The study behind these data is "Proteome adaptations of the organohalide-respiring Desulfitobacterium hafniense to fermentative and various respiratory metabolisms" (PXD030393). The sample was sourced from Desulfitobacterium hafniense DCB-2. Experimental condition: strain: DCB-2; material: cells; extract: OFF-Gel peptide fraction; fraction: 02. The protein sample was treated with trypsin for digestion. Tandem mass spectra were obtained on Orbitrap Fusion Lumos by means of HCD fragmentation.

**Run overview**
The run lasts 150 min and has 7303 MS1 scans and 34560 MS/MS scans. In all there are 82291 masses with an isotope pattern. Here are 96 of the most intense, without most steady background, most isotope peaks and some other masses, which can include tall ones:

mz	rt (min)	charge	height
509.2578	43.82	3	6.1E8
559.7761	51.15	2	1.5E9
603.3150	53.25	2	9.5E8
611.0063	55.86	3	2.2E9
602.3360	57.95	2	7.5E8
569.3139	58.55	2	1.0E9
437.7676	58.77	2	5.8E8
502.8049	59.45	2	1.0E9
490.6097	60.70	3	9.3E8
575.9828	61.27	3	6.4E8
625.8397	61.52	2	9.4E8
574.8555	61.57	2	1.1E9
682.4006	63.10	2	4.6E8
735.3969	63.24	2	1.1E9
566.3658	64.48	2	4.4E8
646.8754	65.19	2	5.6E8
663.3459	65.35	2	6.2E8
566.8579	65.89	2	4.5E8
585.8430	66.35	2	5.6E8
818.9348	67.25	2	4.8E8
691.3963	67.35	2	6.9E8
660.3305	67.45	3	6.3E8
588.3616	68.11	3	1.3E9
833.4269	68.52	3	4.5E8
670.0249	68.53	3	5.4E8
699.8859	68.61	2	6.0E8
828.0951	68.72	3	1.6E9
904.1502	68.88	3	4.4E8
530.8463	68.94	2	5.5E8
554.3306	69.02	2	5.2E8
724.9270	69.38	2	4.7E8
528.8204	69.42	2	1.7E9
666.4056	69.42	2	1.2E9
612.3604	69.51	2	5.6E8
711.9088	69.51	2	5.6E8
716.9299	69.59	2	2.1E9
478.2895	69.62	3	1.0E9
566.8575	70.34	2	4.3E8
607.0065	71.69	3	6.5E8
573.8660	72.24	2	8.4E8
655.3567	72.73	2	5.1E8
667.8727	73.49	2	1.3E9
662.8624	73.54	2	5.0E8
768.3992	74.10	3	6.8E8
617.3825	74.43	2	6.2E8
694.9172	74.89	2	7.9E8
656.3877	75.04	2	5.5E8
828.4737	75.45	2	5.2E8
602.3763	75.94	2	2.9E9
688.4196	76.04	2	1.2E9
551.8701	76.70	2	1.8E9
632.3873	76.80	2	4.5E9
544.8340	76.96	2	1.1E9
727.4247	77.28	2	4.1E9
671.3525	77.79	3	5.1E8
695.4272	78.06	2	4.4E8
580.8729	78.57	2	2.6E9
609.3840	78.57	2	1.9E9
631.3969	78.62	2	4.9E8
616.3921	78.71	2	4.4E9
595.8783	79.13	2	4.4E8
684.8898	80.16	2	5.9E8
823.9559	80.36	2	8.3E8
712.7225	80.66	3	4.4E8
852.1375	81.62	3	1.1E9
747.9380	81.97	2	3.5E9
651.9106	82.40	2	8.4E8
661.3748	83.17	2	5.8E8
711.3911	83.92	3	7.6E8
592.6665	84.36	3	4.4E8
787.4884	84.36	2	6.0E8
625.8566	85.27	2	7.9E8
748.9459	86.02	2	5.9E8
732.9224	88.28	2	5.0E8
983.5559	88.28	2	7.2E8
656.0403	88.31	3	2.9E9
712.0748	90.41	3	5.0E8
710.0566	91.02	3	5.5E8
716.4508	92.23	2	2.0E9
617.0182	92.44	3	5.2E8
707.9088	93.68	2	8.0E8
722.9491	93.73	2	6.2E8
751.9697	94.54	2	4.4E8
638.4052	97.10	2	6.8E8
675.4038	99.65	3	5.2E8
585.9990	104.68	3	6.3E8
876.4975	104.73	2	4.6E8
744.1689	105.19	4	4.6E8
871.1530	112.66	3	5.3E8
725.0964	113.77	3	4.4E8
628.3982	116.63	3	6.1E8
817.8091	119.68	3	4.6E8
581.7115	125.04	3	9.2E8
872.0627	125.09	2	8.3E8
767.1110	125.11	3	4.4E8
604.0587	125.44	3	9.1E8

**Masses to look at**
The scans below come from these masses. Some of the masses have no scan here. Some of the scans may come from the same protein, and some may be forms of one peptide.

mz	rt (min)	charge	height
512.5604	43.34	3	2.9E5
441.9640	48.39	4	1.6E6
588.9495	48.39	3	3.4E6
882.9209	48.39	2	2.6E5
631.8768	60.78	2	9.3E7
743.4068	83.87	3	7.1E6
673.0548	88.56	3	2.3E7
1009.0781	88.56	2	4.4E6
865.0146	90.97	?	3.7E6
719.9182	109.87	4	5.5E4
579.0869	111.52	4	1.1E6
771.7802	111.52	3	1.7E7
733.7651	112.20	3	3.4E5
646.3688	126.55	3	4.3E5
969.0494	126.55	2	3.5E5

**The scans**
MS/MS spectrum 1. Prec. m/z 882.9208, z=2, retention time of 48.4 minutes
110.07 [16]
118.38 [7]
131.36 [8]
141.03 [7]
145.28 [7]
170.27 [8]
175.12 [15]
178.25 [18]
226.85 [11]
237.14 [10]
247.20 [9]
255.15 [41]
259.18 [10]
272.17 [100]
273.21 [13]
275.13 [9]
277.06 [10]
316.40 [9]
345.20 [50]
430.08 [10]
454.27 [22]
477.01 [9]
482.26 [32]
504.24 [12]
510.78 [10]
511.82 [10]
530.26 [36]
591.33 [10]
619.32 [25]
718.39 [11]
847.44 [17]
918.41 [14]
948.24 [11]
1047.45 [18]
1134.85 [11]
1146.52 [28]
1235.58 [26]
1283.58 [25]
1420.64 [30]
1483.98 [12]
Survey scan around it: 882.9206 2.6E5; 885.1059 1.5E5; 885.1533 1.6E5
Best match: [TMT6plex]-DHHVEC[Carbamidomethyl]IDEEPR, probability 0.99
Assigned peaks: 110.07 -> immonium H; 175.12 -> y(1); 237.14 -> internal HV; 255.15 -> y(2)-NH3; 272.17 -> y(2); 275.13 -> internal HH; 345.20 -> b(1); 454.27 -> a(2); 482.26 -> b(2); 504.24 -> b(6)^2+; 530.26 -> y(4); 591.33 -> a(3); 619.32 -> b(3); 718.39 -> b(4); 847.44 -> b(5); 918.41 -> y(7); 1047.45 -> y(8); 1146.52 -> y(9); 1235.58 -> b(8); 1283.58 -> y(10); 1420.64 -> y(11)

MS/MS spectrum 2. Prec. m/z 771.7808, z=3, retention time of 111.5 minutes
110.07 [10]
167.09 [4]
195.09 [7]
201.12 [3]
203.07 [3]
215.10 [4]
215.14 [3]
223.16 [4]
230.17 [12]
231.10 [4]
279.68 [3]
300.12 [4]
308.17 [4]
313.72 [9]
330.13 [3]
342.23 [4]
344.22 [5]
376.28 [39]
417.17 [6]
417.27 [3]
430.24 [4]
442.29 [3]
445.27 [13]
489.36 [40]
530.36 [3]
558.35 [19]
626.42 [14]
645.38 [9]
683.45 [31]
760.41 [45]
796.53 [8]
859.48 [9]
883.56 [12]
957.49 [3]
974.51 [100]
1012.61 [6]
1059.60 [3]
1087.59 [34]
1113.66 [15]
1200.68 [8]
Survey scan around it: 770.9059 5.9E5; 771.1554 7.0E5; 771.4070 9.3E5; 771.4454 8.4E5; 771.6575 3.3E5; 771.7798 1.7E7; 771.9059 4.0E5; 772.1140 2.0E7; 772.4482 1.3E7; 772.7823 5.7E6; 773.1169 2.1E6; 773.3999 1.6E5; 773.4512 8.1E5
Best match: [TMT6plex]-NTISDVDLITESLGHIK[TMT6plex], probability 0.99
Assigned peaks: 110.07 -> immonium H; 167.09 -> internal GH-CO; 195.09 -> internal GH; 201.12 -> internal IS; 203.07 -> internal SD; 215.10 -> internal DV; 215.14 -> internal TI; 230.17 -> cleaved tag; 231.10 -> internal TE; 308.17 -> internal LGH; 313.72 -> y(3)^2+; 330.13 -> internal DVD; 342.23 -> y(4)^2+; 344.22 -> b(1); 376.28 -> y(1); 417.17 -> internal SDVD; 417.27 -> a(2); 442.29 -> y(6)^2+; 445.27 -> b(2); 489.36 -> y(2); 530.36 -> a(3); 558.35 -> b(3); 626.42 -> y(3); 645.38 -> b(4); 683.45 -> y(4); 760.41 -> b(5); 796.53 -> y(5); 859.48 -> b(6); 883.56 -> y(6); 957.49 -> b(7)-NH3; 974.51 -> b(7); 1012.61 -> y(7); 1059.60 -> a(8); 1087.59 -> b(8); 1113.66 -> y(8); 1200.68 -> b(9)

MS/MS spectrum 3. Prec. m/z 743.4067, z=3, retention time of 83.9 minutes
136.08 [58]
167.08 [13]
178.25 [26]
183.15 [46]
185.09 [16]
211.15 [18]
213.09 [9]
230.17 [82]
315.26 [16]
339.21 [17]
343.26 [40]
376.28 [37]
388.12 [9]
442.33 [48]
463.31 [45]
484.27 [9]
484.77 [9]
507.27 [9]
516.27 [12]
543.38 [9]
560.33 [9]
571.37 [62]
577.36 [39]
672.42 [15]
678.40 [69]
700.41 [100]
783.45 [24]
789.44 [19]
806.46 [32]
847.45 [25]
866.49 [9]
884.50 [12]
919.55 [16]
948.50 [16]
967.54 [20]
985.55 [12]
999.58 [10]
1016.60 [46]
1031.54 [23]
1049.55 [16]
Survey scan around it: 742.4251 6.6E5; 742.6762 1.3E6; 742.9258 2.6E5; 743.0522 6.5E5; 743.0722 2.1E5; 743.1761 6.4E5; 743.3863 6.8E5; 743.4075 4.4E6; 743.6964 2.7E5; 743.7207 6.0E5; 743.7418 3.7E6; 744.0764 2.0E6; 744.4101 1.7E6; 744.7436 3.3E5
Best match: [TMT6plex]-IVEEM[Oxidation]TTYPLQTNSK[TMT6plex], probability 0.99
Assigned peaks: 136.08 -> immonium Y; 183.15 -> internal PL-CO; 211.15 -> internal PL; 230.17 -> cleaved tag; 315.26 -> a(1); 339.21 -> internal PLQ; 343.26 -> b(1); 376.28 -> y(1); 442.33 -> b(2); 463.31 -> y(2); 543.38 -> a(3); 560.33 -> y(3)-NH3; 571.37 -> b(3); 577.36 -> y(3); 672.42 -> a(4); 678.40 -> y(4); 700.41 -> b(4); 783.45 -> b(5)-CH4SO; 789.44 -> y(5)-NH3; 806.46 -> y(5); 847.45 -> b(5); 884.50 -> b(6)-CH4SO; 919.55 -> y(6); 948.50 -> b(6); 985.55 -> b(7)-CH4SO; 999.58 -> y(7)-NH3; 1016.60 -> y(7); 1031.54 -> b(7)-H2O; 1049.55 -> b(7)

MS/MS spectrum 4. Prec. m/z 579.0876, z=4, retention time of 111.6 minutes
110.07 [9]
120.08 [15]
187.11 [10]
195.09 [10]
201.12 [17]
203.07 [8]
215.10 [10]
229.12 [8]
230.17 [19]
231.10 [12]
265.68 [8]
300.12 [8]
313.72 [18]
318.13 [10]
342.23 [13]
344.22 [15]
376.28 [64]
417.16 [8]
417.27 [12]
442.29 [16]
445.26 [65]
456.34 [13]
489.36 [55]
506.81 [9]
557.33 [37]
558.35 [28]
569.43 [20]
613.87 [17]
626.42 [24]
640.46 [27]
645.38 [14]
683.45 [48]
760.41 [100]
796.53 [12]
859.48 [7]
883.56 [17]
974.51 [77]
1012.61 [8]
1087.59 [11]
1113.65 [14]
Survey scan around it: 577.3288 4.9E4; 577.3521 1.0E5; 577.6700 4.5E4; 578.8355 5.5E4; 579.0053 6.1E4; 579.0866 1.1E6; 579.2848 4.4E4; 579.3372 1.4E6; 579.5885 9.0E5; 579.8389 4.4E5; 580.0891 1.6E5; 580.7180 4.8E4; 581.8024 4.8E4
The same neutral mass as scan 2, at another charge and at about the same time. Recurring here: that scan's y(3)^2+, y(4), y(4)^2+, y(5), y(6), y(6)^2+, y(7) and y(8).
Best match: [TMT6plex]-NTISDVDLITESLGHIK[TMT6plex], probability 0.99
Assigned peaks: 110.07 -> immonium H; 187.11 -> internal DV-CO; 195.09 -> internal GH; 201.12 -> internal IS; 203.07 -> internal SD; 215.10 -> internal DV; 229.12 -> internal DL; 230.17 -> cleaved tag; 231.10 -> internal TE; 300.12 -> internal TES-H2O; 313.72 -> y(3)^2+; 318.13 -> internal TES; 342.23 -> y(4)^2+; 344.22 -> b(1); 376.28 -> y(1); 417.16 -> internal SDVD; 417.27 -> a(2); 442.29 -> y(6)^2+; 445.26 -> b(2); 489.36 -> y(2); 506.81 -> y(7)^2+; 557.33 -> y(8)^2+; 558.35 -> b(3); 613.87 -> y(9)^2+; 626.42 -> y(3); 645.38 -> b(4); 683.45 -> y(4); 760.41 -> b(5); 796.53 -> y(5); 859.48 -> b(6); 883.56 -> y(6); 974.51 -> b(7); 1012.61 -> y(7); 1087.59 -> b(8); 1113.65 -> y(8)

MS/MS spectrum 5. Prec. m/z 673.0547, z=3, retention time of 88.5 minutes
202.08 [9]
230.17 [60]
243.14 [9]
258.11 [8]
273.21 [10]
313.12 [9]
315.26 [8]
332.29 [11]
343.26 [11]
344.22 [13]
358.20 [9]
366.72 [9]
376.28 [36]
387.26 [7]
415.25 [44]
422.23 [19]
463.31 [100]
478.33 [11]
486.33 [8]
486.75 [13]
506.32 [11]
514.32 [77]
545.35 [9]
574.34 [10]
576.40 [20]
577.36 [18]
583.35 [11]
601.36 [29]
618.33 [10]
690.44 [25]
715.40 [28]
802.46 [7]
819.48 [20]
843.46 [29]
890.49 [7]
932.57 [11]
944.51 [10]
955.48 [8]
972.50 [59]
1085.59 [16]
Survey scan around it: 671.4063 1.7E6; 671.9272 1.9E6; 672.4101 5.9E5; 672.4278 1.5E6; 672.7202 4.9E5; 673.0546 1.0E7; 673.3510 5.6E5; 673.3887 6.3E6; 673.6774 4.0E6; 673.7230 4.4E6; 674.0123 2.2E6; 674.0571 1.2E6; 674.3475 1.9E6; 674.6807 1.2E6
Best match: [TMT6plex]-NAVSNQELLENISK[TMT6plex], probability 0.99
Assigned peaks: 202.08 -> internal SN; 230.17 -> cleaved tag; 243.14 -> internal EL; 258.11 -> internal QE; 344.22 -> b(1); 376.28 -> y(1); 387.26 -> a(2); 415.25 -> b(2); 463.31 -> y(2); 486.33 -> a(3); 514.32 -> b(3); 576.40 -> y(3); 583.35 -> b(4)-H2O; 601.36 -> b(4); 690.44 -> y(4); 715.40 -> b(5); 802.46 -> y(5)-NH3; 819.48 -> y(5); 843.46 -> b(6); 932.57 -> y(6); 944.51 -> a(7); 955.48 -> b(7)-NH3; 972.50 -> b(7); 1085.59 -> b(8)

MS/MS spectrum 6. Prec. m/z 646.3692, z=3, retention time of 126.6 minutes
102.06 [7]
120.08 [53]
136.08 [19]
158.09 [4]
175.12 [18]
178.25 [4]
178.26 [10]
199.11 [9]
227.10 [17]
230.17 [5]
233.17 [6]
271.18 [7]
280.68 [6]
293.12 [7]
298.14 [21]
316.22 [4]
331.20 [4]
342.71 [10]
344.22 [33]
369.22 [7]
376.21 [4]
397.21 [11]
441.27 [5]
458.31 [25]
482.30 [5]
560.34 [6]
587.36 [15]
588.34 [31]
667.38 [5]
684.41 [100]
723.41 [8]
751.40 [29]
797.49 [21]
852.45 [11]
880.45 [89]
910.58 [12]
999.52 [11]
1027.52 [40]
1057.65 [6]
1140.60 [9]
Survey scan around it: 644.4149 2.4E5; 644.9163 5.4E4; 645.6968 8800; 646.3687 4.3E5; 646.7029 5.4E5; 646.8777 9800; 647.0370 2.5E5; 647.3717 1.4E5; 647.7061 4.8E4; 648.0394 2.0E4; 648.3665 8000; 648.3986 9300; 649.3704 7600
Best match: [TMT6plex]-NPFYEFLLPEAVLR, probability 0.99
Assigned peaks: 102.06 -> immonium E; 120.08 -> immonium F; 136.08 -> immonium Y; 158.09 -> y(1)-NH3; 175.12 -> y(1); 199.11 -> internal PE-CO; 227.10 -> internal PE; 230.17 -> cleaved tag; 271.18 -> y(2)-NH3; 293.12 -> internal YE; 298.14 -> internal PEA; 316.22 -> a(1); 342.71 -> y(6)^2+; 344.22 -> b(1); 397.21 -> internal PEAV; 441.27 -> b(2); 458.31 -> y(4); 560.34 -> a(3); 587.36 -> y(5); 588.34 -> b(3); 667.38 -> y(6)-NH3; 684.41 -> y(6); 723.41 -> a(4); 751.40 -> b(4); 797.49 -> y(7); 852.45 -> a(5); 880.45 -> b(5); 910.58 -> y(8); 999.52 -> a(6); 1027.52 -> b(6); 1057.65 -> y(9); 1140.60 -> b(7)

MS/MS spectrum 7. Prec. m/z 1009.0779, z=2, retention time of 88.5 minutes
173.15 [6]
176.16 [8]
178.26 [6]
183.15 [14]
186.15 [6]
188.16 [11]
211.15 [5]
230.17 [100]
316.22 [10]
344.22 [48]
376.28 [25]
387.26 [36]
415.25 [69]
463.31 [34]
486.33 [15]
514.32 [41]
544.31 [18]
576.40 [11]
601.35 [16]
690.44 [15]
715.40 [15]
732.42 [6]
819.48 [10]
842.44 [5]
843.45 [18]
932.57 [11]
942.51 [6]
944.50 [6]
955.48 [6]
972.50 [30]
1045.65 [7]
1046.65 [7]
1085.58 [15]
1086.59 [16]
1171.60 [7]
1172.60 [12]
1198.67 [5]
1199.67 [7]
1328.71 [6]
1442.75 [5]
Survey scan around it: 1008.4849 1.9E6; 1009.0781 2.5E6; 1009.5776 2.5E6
Same neutral mass as scan 5, at another charge and at about the same time. The peaks in common include that scan's b(7), b(8), y(1), y(2), y(3), y(4), y(5) and y(6).
Best match: [TMT6plex]-NAVSNQELLENISK[TMT6plex], probability 0.99
Assigned peaks: 230.17 -> cleaved tag; 316.22 -> a(1); 344.22 -> b(1); 376.28 -> y(1); 387.26 -> a(2); 415.25 -> b(2); 463.31 -> y(2); 486.33 -> a(3); 514.32 -> b(3); 576.40 -> y(3); 601.35 -> b(4); 690.44 -> y(4); 715.40 -> b(5); 819.48 -> y(5); 843.45 -> b(6); 932.57 -> y(6); 944.50 -> a(7); 955.48 -> b(7)-NH3; 972.50 -> b(7); 1045.65 -> y(7); 1046.65 -> y(7) isotope; 1085.58 -> b(8); 1086.59 -> b(8) isotope; 1198.67 -> b(9); 1199.67 -> b(9) isotope

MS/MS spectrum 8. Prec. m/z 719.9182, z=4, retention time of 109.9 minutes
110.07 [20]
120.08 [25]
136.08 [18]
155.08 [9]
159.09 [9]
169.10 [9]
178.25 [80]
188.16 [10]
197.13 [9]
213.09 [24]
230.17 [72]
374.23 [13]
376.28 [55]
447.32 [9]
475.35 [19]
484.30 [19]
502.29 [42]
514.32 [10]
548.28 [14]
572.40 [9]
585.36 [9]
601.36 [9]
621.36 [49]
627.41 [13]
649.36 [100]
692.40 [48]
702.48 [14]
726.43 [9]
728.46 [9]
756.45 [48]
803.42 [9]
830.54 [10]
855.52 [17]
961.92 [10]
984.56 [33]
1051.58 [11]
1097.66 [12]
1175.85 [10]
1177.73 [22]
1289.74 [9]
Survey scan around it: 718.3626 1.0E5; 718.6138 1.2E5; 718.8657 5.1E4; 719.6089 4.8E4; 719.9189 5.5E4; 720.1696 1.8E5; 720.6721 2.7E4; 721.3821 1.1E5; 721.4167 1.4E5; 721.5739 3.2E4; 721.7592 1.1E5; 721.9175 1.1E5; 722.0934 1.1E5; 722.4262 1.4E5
Best match: [TMT6plex]-LNGLEVELPDVQYPIHQNLVK[TMT6plex], probability 0.99
Assigned peaks: 110.07 -> immonium H; 136.08 -> immonium Y; 230.17 -> cleaved tag; 376.28 -> y(1); 475.35 -> y(2); 484.30 -> y(6)^2+; 514.32 -> b(3); 627.41 -> b(4); 702.48 -> y(4); 728.46 -> a(5); 756.45 -> b(5); 830.54 -> y(5); 855.52 -> b(6); 984.56 -> b(7); 1097.66 -> b(8); 1177.73 -> y(8)

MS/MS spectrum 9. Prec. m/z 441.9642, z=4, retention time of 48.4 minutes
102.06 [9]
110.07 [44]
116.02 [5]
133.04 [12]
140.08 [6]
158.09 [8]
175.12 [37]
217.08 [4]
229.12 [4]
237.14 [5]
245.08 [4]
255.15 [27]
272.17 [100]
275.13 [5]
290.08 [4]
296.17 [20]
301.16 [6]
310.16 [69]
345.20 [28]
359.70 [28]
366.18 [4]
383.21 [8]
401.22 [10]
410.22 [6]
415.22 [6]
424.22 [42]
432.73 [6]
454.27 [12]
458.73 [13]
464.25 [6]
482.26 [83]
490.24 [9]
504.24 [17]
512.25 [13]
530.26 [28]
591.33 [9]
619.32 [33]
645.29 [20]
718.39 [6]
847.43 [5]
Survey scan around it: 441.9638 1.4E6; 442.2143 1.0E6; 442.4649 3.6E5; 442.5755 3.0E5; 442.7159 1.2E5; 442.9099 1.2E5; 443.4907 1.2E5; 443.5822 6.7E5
The same neutral mass as scan 1, at another charge and at about the same time. The peaks in common include scan 1's b(2), b(3), b(4), b(5), b(6)^2+, y(1), y(2) and y(4).
Best match: [TMT6plex]-DHHVEC[Carbamidomethyl]IDEEPR, probability 0.99
Assigned peaks: 102.06 -> immonium E; 110.07 -> immonium H; 133.04 -> immonium C(cam); 158.09 -> y(1)-NH3; 175.12 -> y(1); 217.08 -> internal DE-CO; 229.12 -> internal VE; 237.14 -> internal HV; 245.08 -> internal DE; 255.15 -> y(2)-NH3; 272.17 -> y(2); 275.13 -> internal HH; 290.08 -> internal EC[Carbamidomethyl]; 301.16 -> b(3)-H2O^2+; 310.16 -> b(3)^2+; 345.20 -> b(1); 359.70 -> b(4)^2+; 366.18 -> internal HVE; 383.21 -> y(3)-H2O; 401.22 -> y(3); 415.22 -> b(5)-H2O^2+; 424.22 -> b(5)^2+; 454.27 -> a(2); 464.25 -> b(2)-H2O; 482.26 -> b(2); 504.24 -> b(6)^2+; 512.25 -> y(4)-H2O; 530.26 -> y(4); 591.33 -> a(3); 619.32 -> b(3); 645.29 -> y(5); 718.39 -> b(4); 847.43 -> b(5)

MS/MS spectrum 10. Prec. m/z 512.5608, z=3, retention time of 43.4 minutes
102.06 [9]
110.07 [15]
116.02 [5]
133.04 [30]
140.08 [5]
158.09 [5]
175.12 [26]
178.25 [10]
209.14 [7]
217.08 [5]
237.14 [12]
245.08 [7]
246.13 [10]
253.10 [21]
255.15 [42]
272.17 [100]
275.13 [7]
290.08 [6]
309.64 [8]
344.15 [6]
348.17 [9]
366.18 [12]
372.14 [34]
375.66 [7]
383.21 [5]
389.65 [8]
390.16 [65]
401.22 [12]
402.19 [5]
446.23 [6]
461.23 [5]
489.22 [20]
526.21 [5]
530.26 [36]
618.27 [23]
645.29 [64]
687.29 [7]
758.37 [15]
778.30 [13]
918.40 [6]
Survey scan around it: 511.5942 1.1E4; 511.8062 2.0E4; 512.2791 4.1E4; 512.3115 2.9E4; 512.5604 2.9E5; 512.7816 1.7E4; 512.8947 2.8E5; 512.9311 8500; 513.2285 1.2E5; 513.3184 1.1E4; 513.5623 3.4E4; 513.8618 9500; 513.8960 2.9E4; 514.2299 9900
Relative to scan 1, the neutral mass is about 229.17 Da lighter. The peaks in common include that scan's y(1), y(2), y(4) and y(7). Moved by the same mass, divided by the ion's charge: scan 1's b(2) to 253.10, b(3) to 390.16, b(4) to 489.22, b(5) to 618.27, b(6)^2+ to 389.65.
Best match: DHHVEC[Carbamidomethyl]IDEEPR, probability 0.99
Assigned peaks: 102.06 -> immonium E; 110.07 -> immonium H; 133.04 -> immonium C(cam); 158.09 -> y(1)-NH3; 175.12 -> y(1); 209.14 -> internal HV-CO; 217.08 -> internal DE-CO; 237.14 -> internal HV; 245.08 -> internal DE; 253.10 -> b(2); 255.15 -> y(2)-NH3; 272.17 -> y(2); 275.13 -> internal HH; 290.08 -> internal EC[Carbamidomethyl]; 309.64 -> b(5)^2+; 348.17 -> internal HVE-H2O; 366.18 -> internal HVE; 372.14 -> b(3)-H2O; 383.21 -> y(3)-H2O; 389.65 -> b(6)^2+; 390.16 -> b(3); 401.22 -> y(3); 461.23 -> a(4); 489.22 -> b(4); 526.21 -> internal HVEC[Carbamidomethyl]; 530.26 -> y(4); 618.27 -> b(5); 645.29 -> y(5); 758.37 -> y(6); 778.30 -> b(6); 918.40 -> y(7)

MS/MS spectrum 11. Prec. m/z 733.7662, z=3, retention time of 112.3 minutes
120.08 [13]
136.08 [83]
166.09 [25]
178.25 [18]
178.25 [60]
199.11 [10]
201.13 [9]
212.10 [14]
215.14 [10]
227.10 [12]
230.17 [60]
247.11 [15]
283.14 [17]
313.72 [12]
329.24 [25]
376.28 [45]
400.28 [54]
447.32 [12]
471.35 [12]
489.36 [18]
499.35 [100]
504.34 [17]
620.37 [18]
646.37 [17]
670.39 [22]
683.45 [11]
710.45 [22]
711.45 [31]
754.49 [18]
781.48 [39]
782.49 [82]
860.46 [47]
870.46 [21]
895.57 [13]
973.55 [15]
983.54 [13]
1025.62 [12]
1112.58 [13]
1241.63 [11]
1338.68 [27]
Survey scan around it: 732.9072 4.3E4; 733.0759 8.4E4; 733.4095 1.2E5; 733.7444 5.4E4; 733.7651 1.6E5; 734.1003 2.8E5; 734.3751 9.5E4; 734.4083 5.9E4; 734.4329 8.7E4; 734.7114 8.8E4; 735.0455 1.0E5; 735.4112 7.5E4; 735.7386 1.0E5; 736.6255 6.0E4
Against scan 2, this peptide measures about 114.04 Da lighter. The peaks in common include scan 2's y(1), y(2), y(3)^2+ and y(4). Moved by the same mass: that scan's b(5) to 646.37 (b(4) here), b(7) to 860.46 (b(6) here), b(8) to 973.55 (b(7) here).
Best match: [TMT6plex]-TISDVDLITESLGHIK[TMT6plex], probability 0.90
Assigned peaks: 230.17 -> cleaved tag; 313.72 -> y(3)^2+; 376.28 -> y(1); 471.35 -> y(2)-H2O; 489.36 -> y(2); 646.37 -> b(4); 683.45 -> y(4); 860.46 -> b(6); 973.55 -> b(7)

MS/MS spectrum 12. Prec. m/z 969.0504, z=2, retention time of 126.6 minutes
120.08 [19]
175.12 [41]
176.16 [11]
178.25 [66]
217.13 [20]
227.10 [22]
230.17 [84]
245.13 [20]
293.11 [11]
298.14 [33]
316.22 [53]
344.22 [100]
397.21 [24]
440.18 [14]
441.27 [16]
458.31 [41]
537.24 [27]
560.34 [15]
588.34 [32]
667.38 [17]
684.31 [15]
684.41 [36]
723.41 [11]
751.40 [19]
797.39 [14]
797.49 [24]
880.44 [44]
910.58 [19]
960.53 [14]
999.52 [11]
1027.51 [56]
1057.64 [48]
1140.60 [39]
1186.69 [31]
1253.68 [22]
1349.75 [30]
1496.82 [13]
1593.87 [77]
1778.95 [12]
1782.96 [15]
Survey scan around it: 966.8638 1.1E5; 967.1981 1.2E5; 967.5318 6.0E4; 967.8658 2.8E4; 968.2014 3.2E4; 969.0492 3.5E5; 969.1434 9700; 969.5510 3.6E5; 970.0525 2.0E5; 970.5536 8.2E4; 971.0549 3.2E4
The same neutral mass as scan 6, in a different charge state and at about the same time. Recurring here: scan 6's b(6), b(7), y(1), y(4), y(6), y(7), y(8) and y(9).
Best match: [TMT6plex]-NPFYEFLLPEAVLR, probability 0.99
Assigned peaks: 120.08 -> immonium F; 175.12 -> y(1); 217.13 -> internal PF-CO; 227.10 -> internal PE; 230.17 -> cleaved tag; 245.13 -> internal PF; 293.11 -> internal YE; 298.14 -> internal PEA; 316.22 -> a(1); 344.22 -> b(1); 397.21 -> internal PEAV; 440.18 -> internal FYE; 441.27 -> b(2); 458.31 -> y(4); 537.24 -> internal PFYE; 560.34 -> a(3); 588.34 -> b(3); 667.38 -> y(6)-NH3; 684.31 -> internal PFYEF; 684.41 -> y(6); 723.41 -> a(4); 751.40 -> b(4); 797.39 -> internal PFYEFL; 797.49 -> y(7); 880.44 -> b(5); 910.58 -> y(8); 960.53 -> prec-NH3^2+; 999.52 -> a(6); 1027.51 -> b(6); 1057.64 -> y(9); 1140.60 -> b(7); 1186.69 -> y(10); 1253.68 -> b(8); 1349.75 -> y(11); 1496.82 -> y(12); 1593.87 -> y(13)

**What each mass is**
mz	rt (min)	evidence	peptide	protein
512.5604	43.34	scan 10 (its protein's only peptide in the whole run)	DHHVEC[Carbamidomethyl]IDEEPR	Glyoxalase/bleomycin resistance protein/dioxygenase (B8G272) (rests on one peptide)
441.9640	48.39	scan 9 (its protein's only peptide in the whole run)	[TMT6plex]-DHHVEC[Carbamidomethyl]IDEEPR	Glyoxalase/bleomycin resistance protein/dioxygenase (B8G272) (rests on one peptide)
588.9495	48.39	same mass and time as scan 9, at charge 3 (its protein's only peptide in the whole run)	[TMT6plex]-DHHVEC[Carbamidomethyl]IDEEPR	Glyoxalase/bleomycin resistance protein/dioxygenase (B8G272) (rests on one peptide)
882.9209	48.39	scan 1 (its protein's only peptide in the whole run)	[TMT6plex]-DHHVEC[Carbamidomethyl]IDEEPR	Glyoxalase/bleomycin resistance protein/dioxygenase (B8G272) (rests on one peptide)
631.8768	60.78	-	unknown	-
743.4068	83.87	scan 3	[TMT6plex]-IVEEM[Oxidation]TTYPLQTNSK[TMT6plex]	Methyl-accepting chemotaxis sensory transducer (B8FSK0)
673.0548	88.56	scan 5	[TMT6plex]-NAVSNQELLENISK[TMT6plex]	Methyl-accepting chemotaxis sensory transducer (B8FSK0)
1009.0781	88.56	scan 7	[TMT6plex]-NAVSNQELLENISK[TMT6plex]	Methyl-accepting chemotaxis sensory transducer (B8FSK0)
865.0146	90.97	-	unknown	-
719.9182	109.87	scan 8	[TMT6plex]-LNGLEVELPDVQYPIHQNLVK[TMT6plex]	Methyl-accepting chemotaxis sensory transducer (B8FSK0)
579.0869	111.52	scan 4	[TMT6plex]-NTISDVDLITESLGHIK[TMT6plex]	Methyl-accepting chemotaxis sensory transducer (B8FSK0)
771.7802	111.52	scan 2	[TMT6plex]-NTISDVDLITESLGHIK[TMT6plex]	Methyl-accepting chemotaxis sensory transducer (B8FSK0)
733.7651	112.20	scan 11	[TMT6plex]-TISDVDLITESLGHIK[TMT6plex]	Methyl-accepting chemotaxis sensory transducer (B8FSK0)
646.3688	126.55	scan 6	[TMT6plex]-NPFYEFLLPEAVLR	dinG
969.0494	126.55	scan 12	[TMT6plex]-NPFYEFLLPEAVLR	dinG

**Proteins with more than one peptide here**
- Scans 2, 3, 4, 5, 7, 8 and 11: 5 peptides of Methyl-accepting chemotaxis sensory transducer (Dhaf_2177, B8FSK0). These scans cover residues 23-43, 278-294, 358-371 and 386-400 of its 493 residues.